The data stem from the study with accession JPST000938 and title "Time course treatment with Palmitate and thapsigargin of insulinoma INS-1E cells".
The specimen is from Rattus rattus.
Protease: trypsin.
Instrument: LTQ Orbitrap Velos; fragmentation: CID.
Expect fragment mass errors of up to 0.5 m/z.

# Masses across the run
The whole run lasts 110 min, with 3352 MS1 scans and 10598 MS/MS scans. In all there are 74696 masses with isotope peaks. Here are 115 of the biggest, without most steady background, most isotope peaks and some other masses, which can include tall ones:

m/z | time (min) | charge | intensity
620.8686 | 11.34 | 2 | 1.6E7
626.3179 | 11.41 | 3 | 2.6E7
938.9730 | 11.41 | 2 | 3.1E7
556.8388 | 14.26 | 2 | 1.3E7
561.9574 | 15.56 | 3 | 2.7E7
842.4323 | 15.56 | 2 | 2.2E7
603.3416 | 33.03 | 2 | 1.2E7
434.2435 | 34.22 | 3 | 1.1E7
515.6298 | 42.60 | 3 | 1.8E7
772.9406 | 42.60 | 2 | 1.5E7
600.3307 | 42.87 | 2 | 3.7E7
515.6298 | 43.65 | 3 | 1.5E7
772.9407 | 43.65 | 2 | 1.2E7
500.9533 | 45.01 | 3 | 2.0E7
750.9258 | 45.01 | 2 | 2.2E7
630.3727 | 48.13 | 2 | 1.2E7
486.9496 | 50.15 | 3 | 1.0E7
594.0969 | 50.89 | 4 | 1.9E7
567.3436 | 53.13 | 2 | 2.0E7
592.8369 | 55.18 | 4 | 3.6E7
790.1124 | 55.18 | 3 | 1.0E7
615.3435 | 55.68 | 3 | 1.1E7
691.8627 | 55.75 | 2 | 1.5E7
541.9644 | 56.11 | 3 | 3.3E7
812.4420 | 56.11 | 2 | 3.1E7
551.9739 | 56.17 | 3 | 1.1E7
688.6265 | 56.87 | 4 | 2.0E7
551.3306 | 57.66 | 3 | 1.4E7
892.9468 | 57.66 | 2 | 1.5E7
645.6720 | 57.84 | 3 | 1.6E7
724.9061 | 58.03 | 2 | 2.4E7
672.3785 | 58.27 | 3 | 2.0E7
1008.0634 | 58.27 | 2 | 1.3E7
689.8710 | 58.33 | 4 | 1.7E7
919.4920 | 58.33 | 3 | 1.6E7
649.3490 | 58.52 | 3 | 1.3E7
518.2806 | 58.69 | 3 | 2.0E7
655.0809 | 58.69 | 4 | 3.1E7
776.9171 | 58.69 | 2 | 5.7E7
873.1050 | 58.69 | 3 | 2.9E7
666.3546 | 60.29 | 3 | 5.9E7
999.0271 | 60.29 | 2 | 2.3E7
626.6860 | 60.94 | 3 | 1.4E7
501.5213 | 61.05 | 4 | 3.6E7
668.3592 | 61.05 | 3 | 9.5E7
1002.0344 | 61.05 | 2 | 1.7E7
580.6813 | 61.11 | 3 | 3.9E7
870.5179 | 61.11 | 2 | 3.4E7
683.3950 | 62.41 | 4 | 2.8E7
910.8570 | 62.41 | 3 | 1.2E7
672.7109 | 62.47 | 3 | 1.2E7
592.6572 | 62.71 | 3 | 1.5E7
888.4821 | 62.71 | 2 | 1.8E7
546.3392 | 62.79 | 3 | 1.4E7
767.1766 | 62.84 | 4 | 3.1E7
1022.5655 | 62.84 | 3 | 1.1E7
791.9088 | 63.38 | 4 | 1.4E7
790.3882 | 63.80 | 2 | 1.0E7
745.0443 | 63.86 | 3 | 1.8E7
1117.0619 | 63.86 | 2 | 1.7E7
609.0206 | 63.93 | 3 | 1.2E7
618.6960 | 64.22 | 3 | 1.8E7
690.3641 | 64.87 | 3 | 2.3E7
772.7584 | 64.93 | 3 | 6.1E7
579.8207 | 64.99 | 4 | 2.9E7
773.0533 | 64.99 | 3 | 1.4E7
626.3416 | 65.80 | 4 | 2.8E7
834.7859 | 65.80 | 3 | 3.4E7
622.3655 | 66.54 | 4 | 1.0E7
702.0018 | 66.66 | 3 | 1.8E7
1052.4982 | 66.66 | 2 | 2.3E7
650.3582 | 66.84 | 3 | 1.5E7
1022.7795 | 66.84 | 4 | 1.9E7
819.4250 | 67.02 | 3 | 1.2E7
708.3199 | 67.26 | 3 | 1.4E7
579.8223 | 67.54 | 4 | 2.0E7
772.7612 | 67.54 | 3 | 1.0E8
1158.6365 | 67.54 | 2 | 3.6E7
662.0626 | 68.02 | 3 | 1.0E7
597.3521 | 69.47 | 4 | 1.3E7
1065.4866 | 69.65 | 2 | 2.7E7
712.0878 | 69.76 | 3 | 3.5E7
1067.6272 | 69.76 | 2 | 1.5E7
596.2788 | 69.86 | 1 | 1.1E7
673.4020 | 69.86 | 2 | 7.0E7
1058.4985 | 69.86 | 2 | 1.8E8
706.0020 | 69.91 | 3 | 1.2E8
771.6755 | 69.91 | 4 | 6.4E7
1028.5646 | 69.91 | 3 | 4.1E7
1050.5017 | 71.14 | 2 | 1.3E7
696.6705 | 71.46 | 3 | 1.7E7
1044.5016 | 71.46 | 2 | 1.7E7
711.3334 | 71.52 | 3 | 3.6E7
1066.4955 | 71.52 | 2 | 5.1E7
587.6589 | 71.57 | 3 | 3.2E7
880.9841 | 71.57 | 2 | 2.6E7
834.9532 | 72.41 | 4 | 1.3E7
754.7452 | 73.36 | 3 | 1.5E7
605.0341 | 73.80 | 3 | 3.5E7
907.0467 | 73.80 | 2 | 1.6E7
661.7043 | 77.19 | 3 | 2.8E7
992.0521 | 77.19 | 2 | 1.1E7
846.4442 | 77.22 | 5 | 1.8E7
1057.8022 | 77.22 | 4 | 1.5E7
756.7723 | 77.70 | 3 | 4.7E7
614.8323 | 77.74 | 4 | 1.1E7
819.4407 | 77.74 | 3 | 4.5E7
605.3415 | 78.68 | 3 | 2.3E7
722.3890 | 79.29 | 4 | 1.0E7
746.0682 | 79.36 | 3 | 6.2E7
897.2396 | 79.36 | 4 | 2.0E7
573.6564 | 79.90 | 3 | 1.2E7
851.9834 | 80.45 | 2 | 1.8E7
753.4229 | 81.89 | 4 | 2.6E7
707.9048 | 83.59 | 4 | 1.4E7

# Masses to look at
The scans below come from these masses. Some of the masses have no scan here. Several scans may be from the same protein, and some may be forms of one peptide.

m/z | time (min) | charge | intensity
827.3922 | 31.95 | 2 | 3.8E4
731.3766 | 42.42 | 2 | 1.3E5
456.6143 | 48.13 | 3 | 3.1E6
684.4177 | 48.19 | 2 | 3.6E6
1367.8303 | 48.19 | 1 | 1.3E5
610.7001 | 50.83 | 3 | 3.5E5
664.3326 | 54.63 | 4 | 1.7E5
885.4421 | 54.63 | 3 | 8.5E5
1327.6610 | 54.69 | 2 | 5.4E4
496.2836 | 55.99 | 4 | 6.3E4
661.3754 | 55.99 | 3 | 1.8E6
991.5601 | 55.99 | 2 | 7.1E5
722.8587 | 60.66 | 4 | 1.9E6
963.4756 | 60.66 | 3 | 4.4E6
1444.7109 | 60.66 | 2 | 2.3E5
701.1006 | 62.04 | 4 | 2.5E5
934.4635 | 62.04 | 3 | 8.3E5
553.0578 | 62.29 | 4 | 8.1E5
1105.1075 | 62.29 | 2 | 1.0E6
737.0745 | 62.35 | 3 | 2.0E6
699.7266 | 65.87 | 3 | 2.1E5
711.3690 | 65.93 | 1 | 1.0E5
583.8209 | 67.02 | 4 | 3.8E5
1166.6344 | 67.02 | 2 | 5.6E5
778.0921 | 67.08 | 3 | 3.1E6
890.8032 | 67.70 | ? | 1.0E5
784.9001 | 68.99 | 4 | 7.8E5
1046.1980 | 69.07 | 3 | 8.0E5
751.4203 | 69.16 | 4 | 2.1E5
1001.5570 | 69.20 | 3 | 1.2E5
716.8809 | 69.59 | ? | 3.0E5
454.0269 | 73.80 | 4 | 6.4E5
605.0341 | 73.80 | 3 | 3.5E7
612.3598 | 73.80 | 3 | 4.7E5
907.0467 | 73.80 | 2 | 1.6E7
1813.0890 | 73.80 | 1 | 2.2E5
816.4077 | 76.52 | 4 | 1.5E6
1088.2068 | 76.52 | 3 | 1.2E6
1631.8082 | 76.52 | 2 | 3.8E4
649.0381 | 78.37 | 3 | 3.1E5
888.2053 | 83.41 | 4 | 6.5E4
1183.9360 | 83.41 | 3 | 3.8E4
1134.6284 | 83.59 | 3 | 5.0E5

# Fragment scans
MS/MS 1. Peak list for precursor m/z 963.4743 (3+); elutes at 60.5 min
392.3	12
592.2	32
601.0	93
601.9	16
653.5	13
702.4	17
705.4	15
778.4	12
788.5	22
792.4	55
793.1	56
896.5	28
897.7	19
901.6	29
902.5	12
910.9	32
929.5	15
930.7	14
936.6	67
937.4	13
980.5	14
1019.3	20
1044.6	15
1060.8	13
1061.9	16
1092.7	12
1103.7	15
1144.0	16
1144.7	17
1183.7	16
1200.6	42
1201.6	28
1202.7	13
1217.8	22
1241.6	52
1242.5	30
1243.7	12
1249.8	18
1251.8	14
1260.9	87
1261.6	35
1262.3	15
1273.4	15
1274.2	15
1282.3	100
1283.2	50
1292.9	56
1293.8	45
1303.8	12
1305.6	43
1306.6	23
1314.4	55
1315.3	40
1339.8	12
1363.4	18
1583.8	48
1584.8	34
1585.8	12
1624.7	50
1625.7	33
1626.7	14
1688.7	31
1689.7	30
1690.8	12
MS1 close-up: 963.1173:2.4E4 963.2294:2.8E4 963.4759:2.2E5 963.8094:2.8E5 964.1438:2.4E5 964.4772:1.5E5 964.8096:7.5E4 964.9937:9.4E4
Ion assignments:
ion	m/z
b7++	601.0
b11++	792.4
b22++	1314.4
b11	1583.8
y13	1305.6
b7	1200.6
b11 isotope	1584.8
y6	592.2
y17	1688.7
y17 isotope	1689.7
b7 isotope	1201.6
y13 isotope	1306.6
b16++	1019.3
b3	702.4
y7	705.4
b5	929.5
y19++	980.5
y13++	653.5
b1	392.3
b17++	1092.7
First choice: [iTRAQ8plex]-SFYLNRDPTGQPGGELM[Oxidation]LGGTDSR (0.75) or [iTRAQ8plex]-SFYLNRDPTGQP[Oxidation]GGELMLGGTDSR (0.10)
Too few site-determining ions to place the modification firmly.
Protein: Cathepsin D (Ctsd, P24268, Rattus norvegicus)

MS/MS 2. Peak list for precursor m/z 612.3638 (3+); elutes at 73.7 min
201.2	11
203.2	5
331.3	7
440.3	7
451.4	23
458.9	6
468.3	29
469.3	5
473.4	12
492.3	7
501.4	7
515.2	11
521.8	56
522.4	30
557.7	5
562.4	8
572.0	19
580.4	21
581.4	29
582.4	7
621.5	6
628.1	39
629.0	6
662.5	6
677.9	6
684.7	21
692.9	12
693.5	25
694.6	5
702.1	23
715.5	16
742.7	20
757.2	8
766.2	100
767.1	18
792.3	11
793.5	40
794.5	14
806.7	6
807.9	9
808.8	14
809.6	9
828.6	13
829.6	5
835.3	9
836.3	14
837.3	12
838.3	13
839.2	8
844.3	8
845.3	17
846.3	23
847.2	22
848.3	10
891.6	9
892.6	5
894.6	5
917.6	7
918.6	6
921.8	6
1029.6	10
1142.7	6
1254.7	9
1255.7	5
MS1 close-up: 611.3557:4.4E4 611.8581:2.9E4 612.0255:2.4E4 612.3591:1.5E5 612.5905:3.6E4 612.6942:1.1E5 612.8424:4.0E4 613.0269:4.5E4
Ion assignments: nothing assigned
First choice: no confident match

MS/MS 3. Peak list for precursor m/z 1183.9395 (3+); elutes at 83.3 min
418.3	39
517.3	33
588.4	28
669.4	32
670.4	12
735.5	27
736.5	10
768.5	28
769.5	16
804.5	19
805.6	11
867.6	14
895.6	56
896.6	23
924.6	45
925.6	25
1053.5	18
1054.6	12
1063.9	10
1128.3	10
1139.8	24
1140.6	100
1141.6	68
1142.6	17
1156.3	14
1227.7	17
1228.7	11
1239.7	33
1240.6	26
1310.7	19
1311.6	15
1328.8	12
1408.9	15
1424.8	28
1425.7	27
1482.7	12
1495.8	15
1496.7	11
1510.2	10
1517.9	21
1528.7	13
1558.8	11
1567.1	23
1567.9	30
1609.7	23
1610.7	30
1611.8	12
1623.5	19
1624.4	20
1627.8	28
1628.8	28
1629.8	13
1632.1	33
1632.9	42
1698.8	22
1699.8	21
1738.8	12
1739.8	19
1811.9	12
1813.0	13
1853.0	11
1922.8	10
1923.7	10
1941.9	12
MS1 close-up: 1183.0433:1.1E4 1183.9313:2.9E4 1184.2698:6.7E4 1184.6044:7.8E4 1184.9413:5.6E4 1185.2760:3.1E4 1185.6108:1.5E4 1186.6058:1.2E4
Ion assignments:
ion	m/z
y10	1140.6
y10 isotope	1141.6
b5	895.6
y8	924.6
b1	418.3
b2	517.3
y11	1239.7
b28++	1632.1
y5	669.4
b12	1627.8
b12 isotope	1628.8
y13	1424.8
b3	588.4
y6	768.5
y13 isotope	1425.7
b4	735.5
y11 isotope	1240.6
y8 isotope	925.6
b7	1139.8
b5 isotope	896.6
y29++	1567.1
b13	1698.8
b13 isotope	1699.8
y12	1310.7
y23+++	804.5
y9	1053.5
y6 isotope	769.5
y14	1495.8
y12 isotope	1311.6
y7 or a5	867.6
b19++	1156.3
b14 isotope	1813.0
b11	1528.7
y5 isotope	670.4
y9 isotope	1054.6
b14	1811.9
y16	1738.8
y14 isotope	1496.7
b4 isotope	736.5
b17++	1063.9
b26++	1510.2
First choice: [iTRAQ8plex]-LVAFC[Carbamidomethyl]PFSSSQVALENANAVSEGVVHEDLR (0.99)
Protein: Nucleolar protein 56 (Nop56, F7FCF9, Rattus norvegicus)

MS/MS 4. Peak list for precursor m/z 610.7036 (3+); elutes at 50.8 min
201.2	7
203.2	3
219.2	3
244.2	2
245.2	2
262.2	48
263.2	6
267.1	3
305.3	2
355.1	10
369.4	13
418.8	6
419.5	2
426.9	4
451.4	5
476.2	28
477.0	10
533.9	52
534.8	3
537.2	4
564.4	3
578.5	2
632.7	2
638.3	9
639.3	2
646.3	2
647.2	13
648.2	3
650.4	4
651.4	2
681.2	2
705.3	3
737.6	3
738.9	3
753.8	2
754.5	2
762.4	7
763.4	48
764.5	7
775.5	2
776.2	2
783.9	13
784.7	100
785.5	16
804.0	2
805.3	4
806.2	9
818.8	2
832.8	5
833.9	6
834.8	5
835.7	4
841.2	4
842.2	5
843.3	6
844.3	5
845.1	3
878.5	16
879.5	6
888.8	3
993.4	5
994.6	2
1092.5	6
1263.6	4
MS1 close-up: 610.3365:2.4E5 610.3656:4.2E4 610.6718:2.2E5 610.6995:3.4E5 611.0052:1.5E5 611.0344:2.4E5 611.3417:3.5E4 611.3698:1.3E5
Ion assignments:
ion	m/z
y8++	476.2
y6++ or b1++	369.4
First choice: [iTRAQ8plex]-K[iTRAQ8plex]AAITIQSSFR (0.40)
Protein: Assembly factor for spindle microtubules (Aspm, D3ZZQ1, Rattus norvegicus), if the peptide is right

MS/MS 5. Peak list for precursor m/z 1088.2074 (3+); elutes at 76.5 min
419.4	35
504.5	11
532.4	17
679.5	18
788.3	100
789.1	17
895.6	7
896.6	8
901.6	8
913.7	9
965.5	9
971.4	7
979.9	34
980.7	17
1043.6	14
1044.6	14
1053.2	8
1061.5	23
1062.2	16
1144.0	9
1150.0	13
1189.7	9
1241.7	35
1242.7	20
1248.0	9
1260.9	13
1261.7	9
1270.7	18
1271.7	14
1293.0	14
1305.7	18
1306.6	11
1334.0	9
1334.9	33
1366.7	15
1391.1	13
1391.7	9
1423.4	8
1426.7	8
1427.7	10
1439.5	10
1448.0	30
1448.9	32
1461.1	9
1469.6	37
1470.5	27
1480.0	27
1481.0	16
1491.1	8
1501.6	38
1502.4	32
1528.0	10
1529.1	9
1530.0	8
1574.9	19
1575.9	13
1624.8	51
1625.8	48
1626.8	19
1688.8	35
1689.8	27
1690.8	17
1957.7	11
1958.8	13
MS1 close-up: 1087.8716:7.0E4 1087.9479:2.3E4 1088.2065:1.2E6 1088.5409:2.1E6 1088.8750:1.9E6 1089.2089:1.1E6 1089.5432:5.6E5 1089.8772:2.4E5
Ion assignments:
ion	m/z
b10++	788.3
b25++	1501.6
b1	419.4
y17	1688.8
b14++	979.9
y17 isotope	1689.8
b10	1574.9
y13	1305.7
b20-H2O++	1270.7
b3	679.5
b2	532.4
y24++	1293.0
b18++	1150.0
b10 isotope	1575.9
y13 isotope	1306.6
a2	504.5
b7	1189.7
y9	965.5
b5	913.7
b5-NH3	896.6
b5-H2O	895.6
y19-H2O++	971.4
First choice: [iTRAQ8plex]-NIFSFYLNRDPTGQPGGELM[Oxidation]LGGTDSR (0.90)
Protein: Cathepsin D (Ctsd, P24268, Rattus norvegicus)

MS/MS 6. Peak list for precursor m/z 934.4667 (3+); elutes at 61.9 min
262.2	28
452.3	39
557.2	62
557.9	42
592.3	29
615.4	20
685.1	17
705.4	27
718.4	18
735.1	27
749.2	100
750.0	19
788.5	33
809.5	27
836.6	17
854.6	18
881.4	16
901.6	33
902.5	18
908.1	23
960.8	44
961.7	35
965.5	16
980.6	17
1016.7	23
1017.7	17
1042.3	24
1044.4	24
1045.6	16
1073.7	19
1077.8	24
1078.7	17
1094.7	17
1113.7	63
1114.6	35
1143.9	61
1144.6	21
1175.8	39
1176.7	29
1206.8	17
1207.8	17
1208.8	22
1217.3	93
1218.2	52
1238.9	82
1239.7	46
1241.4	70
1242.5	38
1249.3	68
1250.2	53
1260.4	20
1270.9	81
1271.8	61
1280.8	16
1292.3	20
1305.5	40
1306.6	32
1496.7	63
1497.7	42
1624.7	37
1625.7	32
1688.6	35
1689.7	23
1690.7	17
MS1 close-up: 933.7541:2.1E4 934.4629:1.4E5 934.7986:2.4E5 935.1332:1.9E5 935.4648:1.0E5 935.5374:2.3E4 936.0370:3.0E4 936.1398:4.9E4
Against scan 5, the neutral mass is about 461.22 Da lighter. The peaks in common include scan 5's y9, y13 and y17. Moved by the same mass, divided by the ion's charge: that scan's b5 to 452.3 (b1 here), b10 to 1113.7 (b6 here), b10++ to 557.2 (b6++ here), b14++ to 749.2 (b10++ here), b25++ to 1270.9 (b21++ here).
Ion assignments:
ion	m/z
b10++	749.2
b21++	1270.9
b10	1496.7
b6	1113.7
b6++	557.2
b10 isotope	1497.7
y13	1305.5
y22++	1175.8
b1	452.3
b6 isotope	1114.6
y17	1688.6
b11-H2O++	788.5
y13 isotope	1306.6
y6	592.3
y2	262.2
y7	705.4
y17 isotope	1689.7
b2	615.4
b13++	854.6
y19++	980.6
b9++	685.1
y9	965.5
First choice: [iTRAQ8plex]-FYLNRDPTGQPGGELM[Oxidation]LGGTDSR (0.98)
Protein: Cathepsin D (Ctsd, P24268, Rattus norvegicus)

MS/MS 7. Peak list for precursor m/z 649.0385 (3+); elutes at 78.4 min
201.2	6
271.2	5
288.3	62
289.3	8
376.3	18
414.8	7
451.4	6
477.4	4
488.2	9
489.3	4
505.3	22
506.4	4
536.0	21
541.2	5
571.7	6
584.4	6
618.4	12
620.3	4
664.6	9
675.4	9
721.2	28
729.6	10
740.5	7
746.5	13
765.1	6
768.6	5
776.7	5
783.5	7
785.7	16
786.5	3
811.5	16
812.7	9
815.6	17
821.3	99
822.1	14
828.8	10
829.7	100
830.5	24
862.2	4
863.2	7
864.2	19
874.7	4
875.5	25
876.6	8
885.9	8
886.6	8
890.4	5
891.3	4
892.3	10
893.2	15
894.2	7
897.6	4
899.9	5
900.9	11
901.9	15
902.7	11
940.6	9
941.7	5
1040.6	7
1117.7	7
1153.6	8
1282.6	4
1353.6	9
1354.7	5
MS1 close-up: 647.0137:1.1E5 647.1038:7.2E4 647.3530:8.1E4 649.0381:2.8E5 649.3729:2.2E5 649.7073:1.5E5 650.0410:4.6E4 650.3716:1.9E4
Ion assignments:
ion	m/z
b13++	829.7
b13-NH3++	821.3
y2	288.3
y13++	721.2
b6	875.5
b2	505.3
y9++	536.0
b1	376.3
y14++	785.7
y7-NH3	811.5
b5	746.5
b3	618.4
b11++	729.6
y8-NH3	940.6
b4	675.4
y4	488.2
y12++	664.6
y7-NH3 isotope	812.7
b6 isotope	876.6
y6-NH3	740.5
b8	1117.7
y7++	414.8
b12++	765.1
y8-NH3 isotope	941.7
b2 isotope	506.4
a2	477.4
y4 isotope	489.3
First choice: [iTRAQ8plex]-AELGAELEALRAELR (0.99)
Protein: Protein FAM246A-like (LOC120095536, A0A8I6AW96, Rattus norvegicus)

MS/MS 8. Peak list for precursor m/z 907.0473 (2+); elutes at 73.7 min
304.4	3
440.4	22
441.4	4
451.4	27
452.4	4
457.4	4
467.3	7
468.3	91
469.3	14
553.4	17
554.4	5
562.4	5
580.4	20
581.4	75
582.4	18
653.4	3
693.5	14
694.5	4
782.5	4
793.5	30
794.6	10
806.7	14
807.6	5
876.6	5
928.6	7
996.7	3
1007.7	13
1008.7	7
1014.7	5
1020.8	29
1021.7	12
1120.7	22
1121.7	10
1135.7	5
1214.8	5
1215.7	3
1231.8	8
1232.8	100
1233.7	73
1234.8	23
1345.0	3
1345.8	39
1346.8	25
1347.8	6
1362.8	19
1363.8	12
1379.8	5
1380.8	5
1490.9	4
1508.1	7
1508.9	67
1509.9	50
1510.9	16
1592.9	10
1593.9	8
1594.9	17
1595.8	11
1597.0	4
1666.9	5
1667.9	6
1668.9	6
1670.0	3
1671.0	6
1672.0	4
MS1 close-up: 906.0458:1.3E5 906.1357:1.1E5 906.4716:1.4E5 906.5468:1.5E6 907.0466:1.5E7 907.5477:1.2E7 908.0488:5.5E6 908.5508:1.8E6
Ion assignments:
ion	m/z
y8	1232.8
b1	468.3
b2	581.4
y9	1345.8
b4	793.5
y6	1020.8
y1	451.4
y9 isotope	1346.8
a1	440.4
b7	1120.7
y2	580.4
b9	1362.8
b2 isotope	582.4
a2	553.4
b1 isotope	469.3
y3	693.5
y4	806.7
b6	1007.7
b9 isotope	1363.8
y6 isotope	1021.7
b4 isotope	794.6
b7 isotope	1121.7
b6 isotope	1008.7
y7	1135.7
b5-H2O	876.6
y8-H2O	1214.8
y4 isotope	807.6
y2-H2O	562.4
y3 isotope	694.5
y1 isotope	452.4
First choice: [iTRAQ8plex]-YLPDTLLLEK[iTRAQ8plex] (0.99)
Protein: Catechol O-methyltransferase (Comt, P22734, Rattus norvegicus)

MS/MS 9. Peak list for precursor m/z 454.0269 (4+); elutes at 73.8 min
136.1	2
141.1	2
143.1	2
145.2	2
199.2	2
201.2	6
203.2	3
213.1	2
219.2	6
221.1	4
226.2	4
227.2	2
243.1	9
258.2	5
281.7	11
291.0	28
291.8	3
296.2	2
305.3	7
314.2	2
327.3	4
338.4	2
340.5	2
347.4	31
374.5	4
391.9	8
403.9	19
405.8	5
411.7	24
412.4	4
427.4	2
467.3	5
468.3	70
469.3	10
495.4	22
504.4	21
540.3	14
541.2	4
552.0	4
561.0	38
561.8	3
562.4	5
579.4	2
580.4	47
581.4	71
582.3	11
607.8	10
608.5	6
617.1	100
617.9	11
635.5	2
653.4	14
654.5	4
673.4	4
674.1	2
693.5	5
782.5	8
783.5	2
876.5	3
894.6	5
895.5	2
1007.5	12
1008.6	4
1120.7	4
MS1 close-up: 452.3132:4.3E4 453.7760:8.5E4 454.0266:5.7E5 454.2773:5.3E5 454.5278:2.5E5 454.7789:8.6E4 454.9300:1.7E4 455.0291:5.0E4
Same neutral mass as scan 8, at another charge and at about the same time. The peaks in common include that scan's b1, b2, b6, b7, y2 and y3.
Ion assignments:
ion	m/z
y8++	617.1
b2	581.4
b1	468.3
y2	580.4
b7++	561.0
y3++	347.4
y2++	291.0
b6-H2O++	495.4
b6++	504.4
y4++	403.9
b6	1007.5
b2 isotope	582.3
y8-H2O++	607.8
b1 isotope	469.3
y2-H2O	562.4
y3	693.5
b5	894.6
y1++	226.2
b6 isotope	1008.6
b7	1120.7
b5-H2O	876.5
b5 isotope	895.5
imm. Y	136.1
First choice: [iTRAQ8plex]-YLPDTLLLEK[iTRAQ8plex] (0.99)
Protein: Catechol O-methyltransferase (Comt, P22734, Rattus norvegicus)

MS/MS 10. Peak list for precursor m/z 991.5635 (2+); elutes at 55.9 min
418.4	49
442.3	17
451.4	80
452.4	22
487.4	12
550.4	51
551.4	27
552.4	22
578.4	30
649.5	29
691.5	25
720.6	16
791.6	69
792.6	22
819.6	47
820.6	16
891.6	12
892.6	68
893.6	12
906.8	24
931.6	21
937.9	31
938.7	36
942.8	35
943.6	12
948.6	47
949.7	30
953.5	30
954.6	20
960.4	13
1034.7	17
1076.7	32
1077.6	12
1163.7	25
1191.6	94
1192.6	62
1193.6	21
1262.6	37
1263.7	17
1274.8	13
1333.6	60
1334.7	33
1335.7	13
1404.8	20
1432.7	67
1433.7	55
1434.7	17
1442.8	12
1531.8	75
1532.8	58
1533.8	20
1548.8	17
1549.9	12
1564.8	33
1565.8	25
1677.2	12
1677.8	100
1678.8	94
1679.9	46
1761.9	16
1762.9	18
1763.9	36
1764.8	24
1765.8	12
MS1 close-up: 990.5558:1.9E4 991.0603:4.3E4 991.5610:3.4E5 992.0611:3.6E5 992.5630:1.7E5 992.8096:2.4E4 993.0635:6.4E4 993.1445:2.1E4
Ion assignments:
ion	m/z
b7	1191.6
y1	451.4
b11	1531.8
y5	791.6
b10	1432.7
b7 isotope	1192.6
b9	1333.6
b11 isotope	1532.8
b10 isotope	1433.7
y2 or a2	550.4
b1	418.4
b5	948.6
b4	819.6
b8	1262.6
b9 isotope	1334.7
y11	1564.8
b6	1076.7
b2	578.4
b5 isotope	949.7
y3	649.5
y8	1163.7
y11 isotope	1565.8
b3	691.5
y6	906.8
y5 isotope	792.6
y1 isotope	452.4
b5-NH3	931.6
y10	1404.8
b8 isotope	1263.7
y7	1034.7
b4 isotope	820.6
y4	720.6
y9-NH3	1274.8
b6 isotope	1077.6
First choice: [iTRAQ8plex]-LC[Carbamidomethyl]LQEQDAAVVK[iTRAQ8plex] (0.99)
Protein: Mitotic arrest deficient 1 like 1 (Mad1l1, A0A8I6A596, Rattus norvegicus)

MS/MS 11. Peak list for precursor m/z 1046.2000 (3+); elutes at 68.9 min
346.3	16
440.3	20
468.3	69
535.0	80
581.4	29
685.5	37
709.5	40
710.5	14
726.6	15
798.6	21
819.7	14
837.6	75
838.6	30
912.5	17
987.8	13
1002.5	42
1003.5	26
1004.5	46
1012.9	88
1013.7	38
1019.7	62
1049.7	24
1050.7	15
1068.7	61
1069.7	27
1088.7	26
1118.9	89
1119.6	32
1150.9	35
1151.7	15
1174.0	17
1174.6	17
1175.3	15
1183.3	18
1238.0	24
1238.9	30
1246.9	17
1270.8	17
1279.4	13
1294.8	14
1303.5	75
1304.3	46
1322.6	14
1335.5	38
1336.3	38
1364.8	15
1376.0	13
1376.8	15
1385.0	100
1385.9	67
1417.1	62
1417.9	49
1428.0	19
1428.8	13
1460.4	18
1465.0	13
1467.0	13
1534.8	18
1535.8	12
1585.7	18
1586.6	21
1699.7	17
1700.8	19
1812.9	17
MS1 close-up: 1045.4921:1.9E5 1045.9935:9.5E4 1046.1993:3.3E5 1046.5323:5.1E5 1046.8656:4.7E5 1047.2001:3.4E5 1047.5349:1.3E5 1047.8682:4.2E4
Ion assignments:
ion	m/z
y14+++ or y9++	535.0
b4	837.6
b1	468.3
y9	1068.7
b3	709.5
y23++	1335.5
y6	685.5
y20++	1150.9
b4 isotope	838.6
b2	581.4
y9 isotope	1069.7
b6	1049.7
y7	798.6
a1	440.3
b10	1534.8
y3	346.3
b6 isotope	1050.7
b3 isotope	710.5
b8 or b20-H2O++	1322.6
b10 isotope	1535.8
First choice: [iTRAQ8plex]-YLQQPDC[Carbamidomethyl]LLVGTNM[Oxidation]DNRLPLENGR (0.99)
Protein: Glycerol-3-phosphate phosphatase (Pgp, D3ZDK7, Rattus norvegicus)

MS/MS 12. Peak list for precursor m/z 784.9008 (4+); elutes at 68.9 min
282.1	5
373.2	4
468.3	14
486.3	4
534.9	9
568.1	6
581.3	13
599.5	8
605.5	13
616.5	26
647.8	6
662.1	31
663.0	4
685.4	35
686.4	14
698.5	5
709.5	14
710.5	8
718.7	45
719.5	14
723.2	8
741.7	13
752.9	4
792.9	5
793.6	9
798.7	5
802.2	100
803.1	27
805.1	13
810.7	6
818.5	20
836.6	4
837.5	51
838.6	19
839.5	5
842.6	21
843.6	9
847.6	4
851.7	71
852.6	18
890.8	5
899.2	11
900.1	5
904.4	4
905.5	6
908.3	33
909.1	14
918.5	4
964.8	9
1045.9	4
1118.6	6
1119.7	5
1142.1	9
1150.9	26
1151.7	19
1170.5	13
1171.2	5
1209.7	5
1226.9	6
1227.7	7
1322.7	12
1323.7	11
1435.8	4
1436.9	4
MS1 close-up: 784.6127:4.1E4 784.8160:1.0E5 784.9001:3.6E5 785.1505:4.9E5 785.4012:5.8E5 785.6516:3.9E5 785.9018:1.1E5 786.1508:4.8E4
The same neutral mass as scan 11, in a different charge state and at about the same time. Shared peaks include that scan's b1, b2, b3, b4, y6 and y20++.
Ion assignments:
ion	m/z
y14++	802.2
y15++	851.7
b4	837.5
b9++	718.7
y6	685.4
y16++	908.3
b8++	662.1
y20++	1150.9
y15-H2O++	842.6
b4 isotope	838.6
b3	709.5
y6 isotope	686.4
b1	468.3
b2	581.3
b17++	1170.5
b8	1322.7
b8 isotope	1323.7
y16-H2O++	899.2
y17++	964.8
y9++ or y14+++	534.9
y12++	723.2
b3 isotope	710.5
b18++	1226.9
b7	1209.7
y14-H2O++	792.9
b9 isotope	1436.9
b9	1435.8
First choice: [iTRAQ8plex]-YLQQPDC[Carbamidomethyl]LLVGTNM[Oxidation]DNRLPLENGR (0.99)
Protein: Glycerol-3-phosphate phosphatase (Pgp, D3ZDK7, Rattus norvegicus)

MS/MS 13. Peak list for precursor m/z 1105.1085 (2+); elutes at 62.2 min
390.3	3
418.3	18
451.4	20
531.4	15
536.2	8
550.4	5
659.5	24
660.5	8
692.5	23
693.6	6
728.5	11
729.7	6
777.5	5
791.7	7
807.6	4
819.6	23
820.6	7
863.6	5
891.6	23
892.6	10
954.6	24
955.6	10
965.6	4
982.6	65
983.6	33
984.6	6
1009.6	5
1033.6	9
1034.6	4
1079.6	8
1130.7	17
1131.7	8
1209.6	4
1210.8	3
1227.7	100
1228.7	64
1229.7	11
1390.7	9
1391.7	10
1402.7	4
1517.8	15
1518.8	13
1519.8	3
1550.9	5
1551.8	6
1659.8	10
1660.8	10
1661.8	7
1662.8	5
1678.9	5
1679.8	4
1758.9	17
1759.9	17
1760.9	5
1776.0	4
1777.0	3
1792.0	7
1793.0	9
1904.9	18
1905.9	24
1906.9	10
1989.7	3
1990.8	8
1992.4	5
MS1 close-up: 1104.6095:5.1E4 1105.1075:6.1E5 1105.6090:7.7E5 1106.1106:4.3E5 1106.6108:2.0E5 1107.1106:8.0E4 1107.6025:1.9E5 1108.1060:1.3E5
Ion assignments:
ion	m/z
y9	1227.7
b5	982.6
y9 isotope	1228.7
b5 isotope	983.6
a5	954.6
b3	659.5
y4	692.5
b4	819.6
y1	451.4
b1	418.3
b13	1758.9
b13 isotope	1759.9
y8	1130.7
b10	1517.8
b2	531.4
b10 isotope	1518.8
y10 isotope	1391.7
b12	1659.8
y10	1390.7
y7	1033.6
y13 isotope	1793.0
y8 isotope	1131.7
b3 isotope	660.5
b6	1079.6
y13	1792.0
b4 isotope	820.6
y4 isotope	693.6
y11 isotope	1551.8
y11	1550.9
y12	1678.9
y2	550.4
y12 isotope	1679.8
y5	807.6
y7 isotope	1034.6
y9-H2O	1209.6
b5-NH3	965.6
b9	1402.7
a1	390.3
y9-H2O isotope	1210.8
First choice: [iTRAQ8plex]-LLQC[Carbamidomethyl]YPPPEDAAVK[iTRAQ8plex] (0.99)
Protein: AP-2 complex subunit alpha (Ap2a1, A0A8I6A4J2, Rattus norvegicus)

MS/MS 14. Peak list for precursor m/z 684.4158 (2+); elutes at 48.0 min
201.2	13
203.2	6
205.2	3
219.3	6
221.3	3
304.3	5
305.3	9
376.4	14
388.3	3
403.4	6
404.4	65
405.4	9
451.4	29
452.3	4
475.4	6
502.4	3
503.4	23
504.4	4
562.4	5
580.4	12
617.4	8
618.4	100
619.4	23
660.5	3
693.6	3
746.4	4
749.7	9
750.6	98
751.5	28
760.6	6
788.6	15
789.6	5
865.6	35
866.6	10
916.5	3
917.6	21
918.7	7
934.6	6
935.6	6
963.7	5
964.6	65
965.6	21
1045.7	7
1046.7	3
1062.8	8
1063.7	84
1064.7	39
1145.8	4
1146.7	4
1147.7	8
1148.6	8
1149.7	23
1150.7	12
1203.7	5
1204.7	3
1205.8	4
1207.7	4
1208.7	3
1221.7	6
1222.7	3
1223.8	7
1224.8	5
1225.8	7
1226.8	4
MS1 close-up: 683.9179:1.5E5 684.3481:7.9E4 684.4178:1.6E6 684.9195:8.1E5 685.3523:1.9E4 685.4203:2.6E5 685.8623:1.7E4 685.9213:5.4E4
Ion assignments:
ion	m/z
b3	618.4
y4	750.6
b1	404.4
y6	964.6
y5	865.6
y1	451.4
y4 isotope	751.5
b2	503.4
b3 isotope	619.4
y6 isotope	965.6
b6	917.6
b5	788.6
a1	376.4
y2	580.4
y5 isotope	866.6
b1 isotope	405.4
b6 isotope	918.7
a5	760.6
a2	475.4
b5 isotope	789.6
y2-H2O	562.4
y1 isotope	452.3
b2 isotope	504.4
y3	693.6
First choice: [iTRAQ8plex]-VVDGLEK[iTRAQ8plex] (0.90)
Protein: Catechol O-methyltransferase (Comt, P22734, Rattus norvegicus)

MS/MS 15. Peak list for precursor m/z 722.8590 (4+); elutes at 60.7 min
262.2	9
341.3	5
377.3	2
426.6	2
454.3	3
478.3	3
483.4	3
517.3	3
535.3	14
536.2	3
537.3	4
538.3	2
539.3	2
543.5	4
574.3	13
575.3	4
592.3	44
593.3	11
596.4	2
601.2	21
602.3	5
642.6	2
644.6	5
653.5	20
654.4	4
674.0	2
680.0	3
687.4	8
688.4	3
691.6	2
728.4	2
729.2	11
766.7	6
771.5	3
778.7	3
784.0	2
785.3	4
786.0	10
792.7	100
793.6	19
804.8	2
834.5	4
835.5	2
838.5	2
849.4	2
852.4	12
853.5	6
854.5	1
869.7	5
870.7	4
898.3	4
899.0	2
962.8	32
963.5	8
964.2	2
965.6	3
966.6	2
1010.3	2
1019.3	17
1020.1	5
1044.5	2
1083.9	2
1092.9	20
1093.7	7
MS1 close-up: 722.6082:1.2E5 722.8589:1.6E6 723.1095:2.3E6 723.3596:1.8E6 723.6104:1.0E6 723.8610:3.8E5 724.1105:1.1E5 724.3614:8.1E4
Against scan 6, the neutral mass is about 87.03 Da heavier. Recurring here: scan 6's y2, y6 and y9. Moved by the same mass, divided by the ion's charge: that scan's b6++ to 601.2 (b7++ here), b10++ to 792.7 (b11++ here), b13++ to 898.3 (b14++ here).
Ion assignments:
ion	m/z
b11++	792.7
y6	592.3
b15++	962.8
b7++	601.2
y13++	653.5
b17++	1092.9
b16++	1019.3
y5	535.3
y6-H2O	574.3
y8	852.4
y6 isotope	593.3
y2	262.2
y7-H2O	687.4
y8 isotope	853.5
b13++	869.7
b14++	898.3
b6++	543.5
y5 isotope	536.2
y4	478.3
y9++	483.4
y5-H2O	517.3
y9	965.6
y9 isotope	966.6
First choice: [iTRAQ8plex]-SFYLNRDPTGQPGGELM[Oxidation]LGGTDSR (0.99)
Protein: Cathepsin D (Ctsd, P24268, Rattus norvegicus)

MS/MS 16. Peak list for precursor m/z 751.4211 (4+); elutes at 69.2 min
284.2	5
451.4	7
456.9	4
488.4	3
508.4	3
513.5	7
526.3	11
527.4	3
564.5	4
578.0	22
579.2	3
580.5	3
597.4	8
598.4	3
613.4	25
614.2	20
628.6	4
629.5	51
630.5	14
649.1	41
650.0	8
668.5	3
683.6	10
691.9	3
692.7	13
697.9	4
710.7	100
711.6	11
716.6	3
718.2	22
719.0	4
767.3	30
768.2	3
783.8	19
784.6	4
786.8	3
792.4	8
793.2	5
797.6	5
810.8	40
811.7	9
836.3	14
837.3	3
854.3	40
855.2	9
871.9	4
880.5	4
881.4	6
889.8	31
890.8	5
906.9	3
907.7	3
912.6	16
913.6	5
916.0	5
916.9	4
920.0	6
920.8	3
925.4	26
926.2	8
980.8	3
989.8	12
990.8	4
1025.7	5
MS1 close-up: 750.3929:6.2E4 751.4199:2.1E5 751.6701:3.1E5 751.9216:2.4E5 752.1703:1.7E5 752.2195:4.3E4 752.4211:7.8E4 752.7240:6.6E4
Ion assignments:
ion	m/z
y10++	710.7
b4	629.5
b11++	649.1
y13++	854.3
y12++	810.8
y14++	889.8
y11++	767.3
y15++	925.4
b9++	578.0
b7	912.6
b4 isotope	630.5
b12++	692.7
y16++	989.8
b12-H2O++	683.6
b14++ or y20+++	792.4
b7 isotope	913.6
b6	797.6
b8	1025.7
y6	716.6
First choice: [iTRAQ8plex]-GGPIPADLEAASSLPSSK[iTRAQ8plex]EVAELR (0.99)
Protein: Mitotic arrest deficient 1 like 1 (Mad1l1, A0A8I6A596, Rattus norvegicus)

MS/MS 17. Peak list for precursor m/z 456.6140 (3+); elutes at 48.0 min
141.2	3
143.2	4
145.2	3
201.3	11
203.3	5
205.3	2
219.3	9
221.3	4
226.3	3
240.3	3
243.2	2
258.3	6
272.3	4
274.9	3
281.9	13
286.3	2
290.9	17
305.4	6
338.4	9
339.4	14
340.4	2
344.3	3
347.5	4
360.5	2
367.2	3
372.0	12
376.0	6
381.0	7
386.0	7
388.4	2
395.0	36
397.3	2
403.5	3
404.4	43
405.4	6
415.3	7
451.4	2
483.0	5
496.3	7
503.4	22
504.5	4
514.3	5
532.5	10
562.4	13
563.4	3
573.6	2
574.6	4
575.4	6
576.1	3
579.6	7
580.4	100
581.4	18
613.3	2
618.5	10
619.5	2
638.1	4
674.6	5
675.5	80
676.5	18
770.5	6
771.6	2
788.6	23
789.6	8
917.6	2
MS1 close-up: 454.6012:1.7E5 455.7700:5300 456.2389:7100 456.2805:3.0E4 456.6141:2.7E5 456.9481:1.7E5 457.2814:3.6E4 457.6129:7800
The same neutral mass as scan 14, at another charge and at about the same time. Shared peaks include that scan's b1, b2, b3, b5, b6, y1 and y2.
Ion assignments:
ion	m/z
y2	580.4
b4	675.5
b1	404.4
b5++	395.0
b5	788.6
b2	503.4
y2 isotope	581.4
y2++	290.9
y2-H2O	562.4
b3	618.5
b4++	338.4
b5 isotope	789.6
y4++	376.0
b5-H2O	770.5
b1 isotope	405.4
y6++	483.0
b2 isotope	504.5
y1	451.4
b5-H2O isotope	771.6
b3 isotope	619.5
b6	917.6
First choice: [iTRAQ8plex]-VVDGLEK[iTRAQ8plex] (0.98)
Protein: Catechol O-methyltransferase (Comt, P22734, Rattus norvegicus)

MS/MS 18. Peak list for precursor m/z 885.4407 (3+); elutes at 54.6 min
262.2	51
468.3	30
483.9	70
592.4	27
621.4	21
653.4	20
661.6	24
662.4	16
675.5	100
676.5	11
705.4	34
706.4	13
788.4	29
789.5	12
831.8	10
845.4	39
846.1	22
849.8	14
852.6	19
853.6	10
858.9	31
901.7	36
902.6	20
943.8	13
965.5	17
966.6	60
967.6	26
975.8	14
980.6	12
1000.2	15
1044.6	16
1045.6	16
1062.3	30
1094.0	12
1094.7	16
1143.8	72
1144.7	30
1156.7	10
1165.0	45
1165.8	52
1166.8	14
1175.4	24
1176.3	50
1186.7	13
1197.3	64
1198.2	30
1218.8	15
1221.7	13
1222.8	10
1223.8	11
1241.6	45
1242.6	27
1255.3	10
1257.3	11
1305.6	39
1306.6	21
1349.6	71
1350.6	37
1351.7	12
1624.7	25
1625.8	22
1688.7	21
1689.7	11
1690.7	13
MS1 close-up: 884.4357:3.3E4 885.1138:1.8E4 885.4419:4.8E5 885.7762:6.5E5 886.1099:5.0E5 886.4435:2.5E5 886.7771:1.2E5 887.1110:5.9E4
Relative to scan 6, this peptide measures about 147.08 Da lighter. Shared peaks include that scan's y2, y6, y7, y9, y13, y17 and y19++. Moved by the same mass, divided by the ion's charge: scan 6's b2 to 468.3 (b1 here), b6 to 966.6 (b5 here), b6++ to 483.9 (b5++ here), b10 to 1349.6 (b9 here), b10++ to 675.5 (b9++ here).
Ion assignments:
ion	m/z
b9++	675.5
b9	1349.6
b5++	483.9
b20++	1197.3
b5	966.6
y2	262.2
b13++ or y17++	845.4
y13	1305.6
b9 isotope	1350.6
y7	705.4
b1	468.3
y6	592.4
b5 isotope	967.6
y17	1688.7
y13 isotope	1306.6
y13++	653.4
y9	965.5
b6-H2O	1045.6
b15++	975.8
y7 isotope	706.4
b8	1221.7
y21++	1094.0
y19++	980.6
y17 isotope	1689.7
b8 isotope	1222.8
First choice: [iTRAQ8plex]-YLNRDPTGQPGGELM[Oxidation]LGGTDSR (0.98)
Protein: Cathepsin D (Ctsd, P24268, Rattus norvegicus)

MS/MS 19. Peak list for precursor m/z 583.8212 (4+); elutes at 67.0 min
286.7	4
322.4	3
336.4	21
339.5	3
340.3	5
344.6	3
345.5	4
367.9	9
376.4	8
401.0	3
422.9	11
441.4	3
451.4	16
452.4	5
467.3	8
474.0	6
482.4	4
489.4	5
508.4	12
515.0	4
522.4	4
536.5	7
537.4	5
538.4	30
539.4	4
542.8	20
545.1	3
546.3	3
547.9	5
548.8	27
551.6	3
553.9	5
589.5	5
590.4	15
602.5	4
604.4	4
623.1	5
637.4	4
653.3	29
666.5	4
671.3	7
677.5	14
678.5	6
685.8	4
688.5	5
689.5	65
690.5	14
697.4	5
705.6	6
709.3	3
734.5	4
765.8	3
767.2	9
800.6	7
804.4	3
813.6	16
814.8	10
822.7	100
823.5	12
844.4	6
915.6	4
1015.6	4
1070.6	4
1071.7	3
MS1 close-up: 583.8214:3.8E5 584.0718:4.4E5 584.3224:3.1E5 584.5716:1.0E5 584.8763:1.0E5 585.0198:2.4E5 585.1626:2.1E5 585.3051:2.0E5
Ion assignments:
ion	m/z
y11++	822.7
b4	689.5
y2	538.4
y3 or y8++	653.3
y11-H2O++	813.6
y1	451.4
b3	590.4
b4 isotope	690.5
b11++	767.2
b1	376.4
y4	800.6
b2	489.4
y1 isotope	452.4
b6	915.6
y2 isotope	539.4
y7++	602.5
First choice: [iTRAQ8plex]-ALTVPELTQQM[Oxidation]FDSK[iTRAQ8plex] (0.99)
Protein: Tubulin beta-2A chain (Tubb2a, P85108, Rattus norvegicus) (or a close relative)

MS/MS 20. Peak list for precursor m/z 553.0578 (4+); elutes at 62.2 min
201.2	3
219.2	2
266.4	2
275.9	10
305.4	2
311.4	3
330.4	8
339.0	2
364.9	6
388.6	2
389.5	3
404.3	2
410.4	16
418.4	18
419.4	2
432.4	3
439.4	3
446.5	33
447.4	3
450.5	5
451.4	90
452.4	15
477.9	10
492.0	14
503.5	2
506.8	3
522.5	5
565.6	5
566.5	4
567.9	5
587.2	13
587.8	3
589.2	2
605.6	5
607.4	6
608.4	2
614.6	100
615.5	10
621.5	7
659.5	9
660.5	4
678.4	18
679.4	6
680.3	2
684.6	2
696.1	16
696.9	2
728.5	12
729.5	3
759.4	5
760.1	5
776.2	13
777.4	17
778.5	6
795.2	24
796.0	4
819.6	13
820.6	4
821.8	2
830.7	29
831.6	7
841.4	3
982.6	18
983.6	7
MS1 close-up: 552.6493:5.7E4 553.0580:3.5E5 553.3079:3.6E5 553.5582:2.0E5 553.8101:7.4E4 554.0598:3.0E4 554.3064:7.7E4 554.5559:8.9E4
The same neutral mass as scan 13, at another charge and at about the same time. Recurring here: scan 13's b1, b3, b4, b5 and y1.
Ion assignments:
ion	m/z
y9++	614.6
y1	451.4
b12++	830.7
b11++	795.2
b5	982.6
b1	418.4
y10++	696.1
b4++	410.4
y1 isotope	452.4
b5++	492.0
b4	819.6
y11++	776.2
y2++	275.9
b3	659.5
b3++	330.4
b5 isotope	983.6
y3	621.5
b10++	759.4
b4 isotope	820.6
b3 isotope	660.5
y3++	311.4
b1 isotope	419.4
a2	503.5
First choice: [iTRAQ8plex]-LLQC[Carbamidomethyl]YPPPEDAAVK[iTRAQ8plex] (0.99)
Protein: AP-2 complex subunit alpha (Ap2a1, A0A8I6A4J2, Rattus norvegicus)

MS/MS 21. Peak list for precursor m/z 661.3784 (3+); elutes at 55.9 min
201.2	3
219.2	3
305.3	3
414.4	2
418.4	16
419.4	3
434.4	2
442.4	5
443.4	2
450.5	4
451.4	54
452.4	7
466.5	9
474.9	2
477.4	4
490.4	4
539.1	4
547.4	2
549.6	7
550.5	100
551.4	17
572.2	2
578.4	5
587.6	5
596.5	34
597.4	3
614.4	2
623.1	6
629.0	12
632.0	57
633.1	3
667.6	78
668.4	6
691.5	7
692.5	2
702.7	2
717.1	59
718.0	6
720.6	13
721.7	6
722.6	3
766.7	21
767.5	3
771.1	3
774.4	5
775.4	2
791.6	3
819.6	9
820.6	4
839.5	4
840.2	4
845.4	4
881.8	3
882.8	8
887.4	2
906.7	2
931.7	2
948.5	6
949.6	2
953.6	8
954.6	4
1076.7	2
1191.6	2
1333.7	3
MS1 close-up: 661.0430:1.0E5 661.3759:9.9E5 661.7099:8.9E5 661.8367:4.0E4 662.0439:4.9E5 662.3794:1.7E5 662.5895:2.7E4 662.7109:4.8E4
Same neutral mass as scan 10, at another charge and at about the same time. Shared peaks include that scan's b5, b6, b7, b9, y1, y4, y5 and y6.
Ion assignments:
ion	m/z
y2	550.5
b9++	667.6
b10++	717.1
b8++	632.0
y1	451.4
b7++	596.5
b11++	766.7
y2 isotope	551.4
b1	418.4
y4	720.6
b4	819.6
y1 isotope	452.4
b3	691.5
b8-H2O++	623.1
y4 isotope	721.7
b5	948.5
b7-H2O++	587.6
b2	578.4
b6++	539.1
b4 isotope	820.6
b9	1333.7
y5	791.6
b1 isotope	419.4
y1-NH3	434.4
y6	906.7
b5 isotope	949.6
b3 isotope	692.5
b6	1076.7
b7	1191.6
First choice: [iTRAQ8plex]-LC[Carbamidomethyl]LQEQDAAVVK[iTRAQ8plex] (0.99)
Protein: Mitotic arrest deficient 1 like 1 (Mad1l1, A0A8I6A596, Rattus norvegicus)

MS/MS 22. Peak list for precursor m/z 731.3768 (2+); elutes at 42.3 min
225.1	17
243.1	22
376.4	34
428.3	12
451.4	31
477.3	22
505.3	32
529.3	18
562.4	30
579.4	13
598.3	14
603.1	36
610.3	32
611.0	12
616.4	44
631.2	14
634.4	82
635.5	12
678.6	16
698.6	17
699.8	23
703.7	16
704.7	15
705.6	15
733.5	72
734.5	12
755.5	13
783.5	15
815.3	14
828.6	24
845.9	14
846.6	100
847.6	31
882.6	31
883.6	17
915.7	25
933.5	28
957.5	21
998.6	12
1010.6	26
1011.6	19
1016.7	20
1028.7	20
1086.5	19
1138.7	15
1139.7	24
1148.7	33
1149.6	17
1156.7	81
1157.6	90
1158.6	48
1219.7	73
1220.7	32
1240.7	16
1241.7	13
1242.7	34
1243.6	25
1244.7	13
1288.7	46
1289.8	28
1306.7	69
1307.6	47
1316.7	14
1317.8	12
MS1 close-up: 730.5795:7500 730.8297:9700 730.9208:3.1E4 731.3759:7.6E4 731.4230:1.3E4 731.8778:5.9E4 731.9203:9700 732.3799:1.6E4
Ion assignments:
ion	m/z
b5	846.6
b3	634.4
b9	1219.7
b4	733.5
b10	1306.7
b10 isotope	1307.6
y6	616.4
b1	376.4
b8	1148.7
b2	505.3
b9 isotope	1220.7
b5 isotope	847.6
b6	933.5
b6-H2O	915.7
y8 or b5-H2O	828.6
a2	477.3
y2	243.1
y9	957.5
b7-H2O	1016.7
y10	1086.5
y5	529.3
y2-H2O	225.1
b8 isotope	1149.6
a4	705.6
b4 isotope	734.5
y4	428.3
b3 isotope	635.5
First choice: [iTRAQ8plex]-AEEVLSTNASH (0.99)
Protein: High mobility group nucleosome-binding domain-containing protein 3 (Hmgn3, Q66H40, Rattus norvegicus)

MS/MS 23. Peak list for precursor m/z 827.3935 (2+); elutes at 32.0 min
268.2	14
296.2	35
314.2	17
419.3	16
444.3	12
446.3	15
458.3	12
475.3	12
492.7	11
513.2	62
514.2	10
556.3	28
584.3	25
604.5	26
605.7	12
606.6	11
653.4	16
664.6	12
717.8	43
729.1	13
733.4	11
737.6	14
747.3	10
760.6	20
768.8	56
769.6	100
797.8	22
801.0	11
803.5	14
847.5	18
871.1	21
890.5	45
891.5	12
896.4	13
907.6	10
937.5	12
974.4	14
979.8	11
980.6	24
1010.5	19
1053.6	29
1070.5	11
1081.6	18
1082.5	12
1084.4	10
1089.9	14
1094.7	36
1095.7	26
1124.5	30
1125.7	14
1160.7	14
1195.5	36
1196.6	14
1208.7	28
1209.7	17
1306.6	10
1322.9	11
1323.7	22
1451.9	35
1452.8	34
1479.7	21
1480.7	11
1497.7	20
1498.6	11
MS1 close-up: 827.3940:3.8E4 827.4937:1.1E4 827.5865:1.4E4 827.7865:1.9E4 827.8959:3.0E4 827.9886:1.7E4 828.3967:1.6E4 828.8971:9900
Ion assignments:
ion	m/z
b5	513.2
y11-NH3	1195.5
b3-H2O	296.2
y10-NH3	1124.5
a6	556.3
y5	604.5
b6	584.3
b13 or y12-NH3	1323.7
b14	1479.7
b3	314.2
y10-NH3 isotope	1125.7
y11-NH3 isotope	1196.6
y4	475.3
y4-NH3	458.3
y9	1070.5
y6	733.4
b14 isotope	1480.7
y8	907.6
b5 isotope	514.2
b7	747.3
b13-NH3	1306.6
First choice: [Acetyl]-ATVQAAYSSEESGRR (0.99)
Protein: Assembly factor for spindle microtubules (Aspm, D3ZZQ1, Rattus norvegicus)

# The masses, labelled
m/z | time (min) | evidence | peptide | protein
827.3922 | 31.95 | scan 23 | [Acetyl]-ATVQAAYSSEESGRR | Aspm
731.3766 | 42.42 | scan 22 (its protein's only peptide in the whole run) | [iTRAQ8plex]-AEEVLSTNASH | Hmgn3 (rests on one peptide)
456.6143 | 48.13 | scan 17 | [iTRAQ8plex]-VVDGLEK[iTRAQ8plex] | Comt
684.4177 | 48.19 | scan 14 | [iTRAQ8plex]-VVDGLEK[iTRAQ8plex] | Comt
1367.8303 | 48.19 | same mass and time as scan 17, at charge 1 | [iTRAQ8plex]-VVDGLEK[iTRAQ8plex] | Comt
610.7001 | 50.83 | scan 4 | [iTRAQ8plex]-K[iTRAQ8plex]AAITIQSSFR (only a guess) | Aspm, if the peptide is right
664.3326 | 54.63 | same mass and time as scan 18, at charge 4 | [iTRAQ8plex]-YLNRDPTGQPGGELM[Oxidation]LGGTDSR | Ctsd
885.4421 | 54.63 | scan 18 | [iTRAQ8plex]-YLNRDPTGQPGGELM[Oxidation]LGGTDSR | Ctsd
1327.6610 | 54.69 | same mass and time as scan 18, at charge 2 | [iTRAQ8plex]-YLNRDPTGQPGGELM[Oxidation]LGGTDSR | Ctsd
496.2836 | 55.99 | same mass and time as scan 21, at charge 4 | [iTRAQ8plex]-LC[Carbamidomethyl]LQEQDAAVVK[iTRAQ8plex] | Mad1l1
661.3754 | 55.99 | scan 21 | [iTRAQ8plex]-LC[Carbamidomethyl]LQEQDAAVVK[iTRAQ8plex] | Mad1l1
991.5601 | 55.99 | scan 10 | [iTRAQ8plex]-LC[Carbamidomethyl]LQEQDAAVVK[iTRAQ8plex] | Mad1l1
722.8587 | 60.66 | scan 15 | [iTRAQ8plex]-SFYLNRDPTGQPGGELM[Oxidation]LGGTDSR | Ctsd
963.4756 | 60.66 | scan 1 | [iTRAQ8plex]-SFYLNRDPTGQPGGELM[Oxidation]LGGTDSR (site uncertain) | Ctsd
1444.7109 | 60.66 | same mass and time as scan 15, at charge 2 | [iTRAQ8plex]-SFYLNRDPTGQPGGELM[Oxidation]LGGTDSR | Ctsd
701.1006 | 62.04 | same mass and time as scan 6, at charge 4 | [iTRAQ8plex]-FYLNRDPTGQPGGELM[Oxidation]LGGTDSR | Ctsd
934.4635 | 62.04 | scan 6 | [iTRAQ8plex]-FYLNRDPTGQPGGELM[Oxidation]LGGTDSR | Ctsd
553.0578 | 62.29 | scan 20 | [iTRAQ8plex]-LLQC[Carbamidomethyl]YPPPEDAAVK[iTRAQ8plex] | Ap2a1
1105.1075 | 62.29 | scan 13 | [iTRAQ8plex]-LLQC[Carbamidomethyl]YPPPEDAAVK[iTRAQ8plex] | Ap2a1
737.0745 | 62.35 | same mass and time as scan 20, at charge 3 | [iTRAQ8plex]-LLQC[Carbamidomethyl]YPPPEDAAVK[iTRAQ8plex] | Ap2a1
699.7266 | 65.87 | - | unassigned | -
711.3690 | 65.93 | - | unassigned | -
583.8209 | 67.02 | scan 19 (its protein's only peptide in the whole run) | [iTRAQ8plex]-ALTVPELTQQM[Oxidation]FDSK[iTRAQ8plex] | Tubb2a (or a close relative) (rests on one peptide)
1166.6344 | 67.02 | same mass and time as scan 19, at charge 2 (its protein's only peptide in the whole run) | [iTRAQ8plex]-ALTVPELTQQM[Oxidation]FDSK[iTRAQ8plex] | Tubb2a (or a close relative) (rests on one peptide)
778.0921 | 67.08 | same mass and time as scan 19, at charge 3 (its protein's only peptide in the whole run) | [iTRAQ8plex]-ALTVPELTQQM[Oxidation]FDSK[iTRAQ8plex] | Tubb2a (or a close relative) (rests on one peptide)
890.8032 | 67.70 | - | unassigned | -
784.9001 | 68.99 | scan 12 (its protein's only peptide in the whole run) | [iTRAQ8plex]-YLQQPDC[Carbamidomethyl]LLVGTNM[Oxidation]DNRLPLENGR | Pgp (rests on one peptide)
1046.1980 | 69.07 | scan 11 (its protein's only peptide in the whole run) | [iTRAQ8plex]-YLQQPDC[Carbamidomethyl]LLVGTNM[Oxidation]DNRLPLENGR | Pgp (rests on one peptide)
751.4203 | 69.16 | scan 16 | [iTRAQ8plex]-GGPIPADLEAASSLPSSK[iTRAQ8plex]EVAELR | Mad1l1
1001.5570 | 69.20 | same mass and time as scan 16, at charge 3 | [iTRAQ8plex]-GGPIPADLEAASSLPSSK[iTRAQ8plex]EVAELR | Mad1l1
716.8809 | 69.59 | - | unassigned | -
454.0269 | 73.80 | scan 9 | [iTRAQ8plex]-YLPDTLLLEK[iTRAQ8plex] | Comt
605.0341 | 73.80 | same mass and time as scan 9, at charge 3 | [iTRAQ8plex]-YLPDTLLLEK[iTRAQ8plex] | Comt
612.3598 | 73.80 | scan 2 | unassigned | -
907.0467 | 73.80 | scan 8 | [iTRAQ8plex]-YLPDTLLLEK[iTRAQ8plex] | Comt
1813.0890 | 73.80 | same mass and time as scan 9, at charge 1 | [iTRAQ8plex]-YLPDTLLLEK[iTRAQ8plex] | Comt
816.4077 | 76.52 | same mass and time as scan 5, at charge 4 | [iTRAQ8plex]-NIFSFYLNRDPTGQPGGELM[Oxidation]LGGTDSR | Ctsd
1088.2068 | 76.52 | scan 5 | [iTRAQ8plex]-NIFSFYLNRDPTGQPGGELM[Oxidation]LGGTDSR | Ctsd
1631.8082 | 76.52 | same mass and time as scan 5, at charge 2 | [iTRAQ8plex]-NIFSFYLNRDPTGQPGGELM[Oxidation]LGGTDSR | Ctsd
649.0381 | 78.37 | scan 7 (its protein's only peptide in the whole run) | [iTRAQ8plex]-AELGAELEALRAELR | Protein FAM246A-like (A0A8I6AW96) (rests on one peptide)
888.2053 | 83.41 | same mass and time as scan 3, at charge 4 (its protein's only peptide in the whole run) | [iTRAQ8plex]-LVAFC[Carbamidomethyl]PFSSSQVALENANAVSEGVVHEDLR | Nop56 (rests on one peptide)
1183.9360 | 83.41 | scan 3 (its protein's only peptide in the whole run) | [iTRAQ8plex]-LVAFC[Carbamidomethyl]PFSSSQVALENANAVSEGVVHEDLR | Nop56 (rests on one peptide)
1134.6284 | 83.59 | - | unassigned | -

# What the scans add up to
- Scans 1, 5, 6, 15 and 18: 4 peptides of Cathepsin D (Ctsd, P24268, Rattus norvegicus). These scans cover residues 222-248 of its 407 residues.
- Scans 8, 9, 14 and 17: 2 peptides of Catechol O-methyltransferase (Comt, P22734, Rattus norvegicus). These scans cover residues 190-199 and 246-252 of its 264 residues.
- Scans 10, 16 and 21: 2 peptides of Mitotic arrest deficient 1 like 1 (Mad1l1, A0A8I6A596, Rattus norvegicus). These scans cover residues 281-292 and 630-653 of its 766 residues.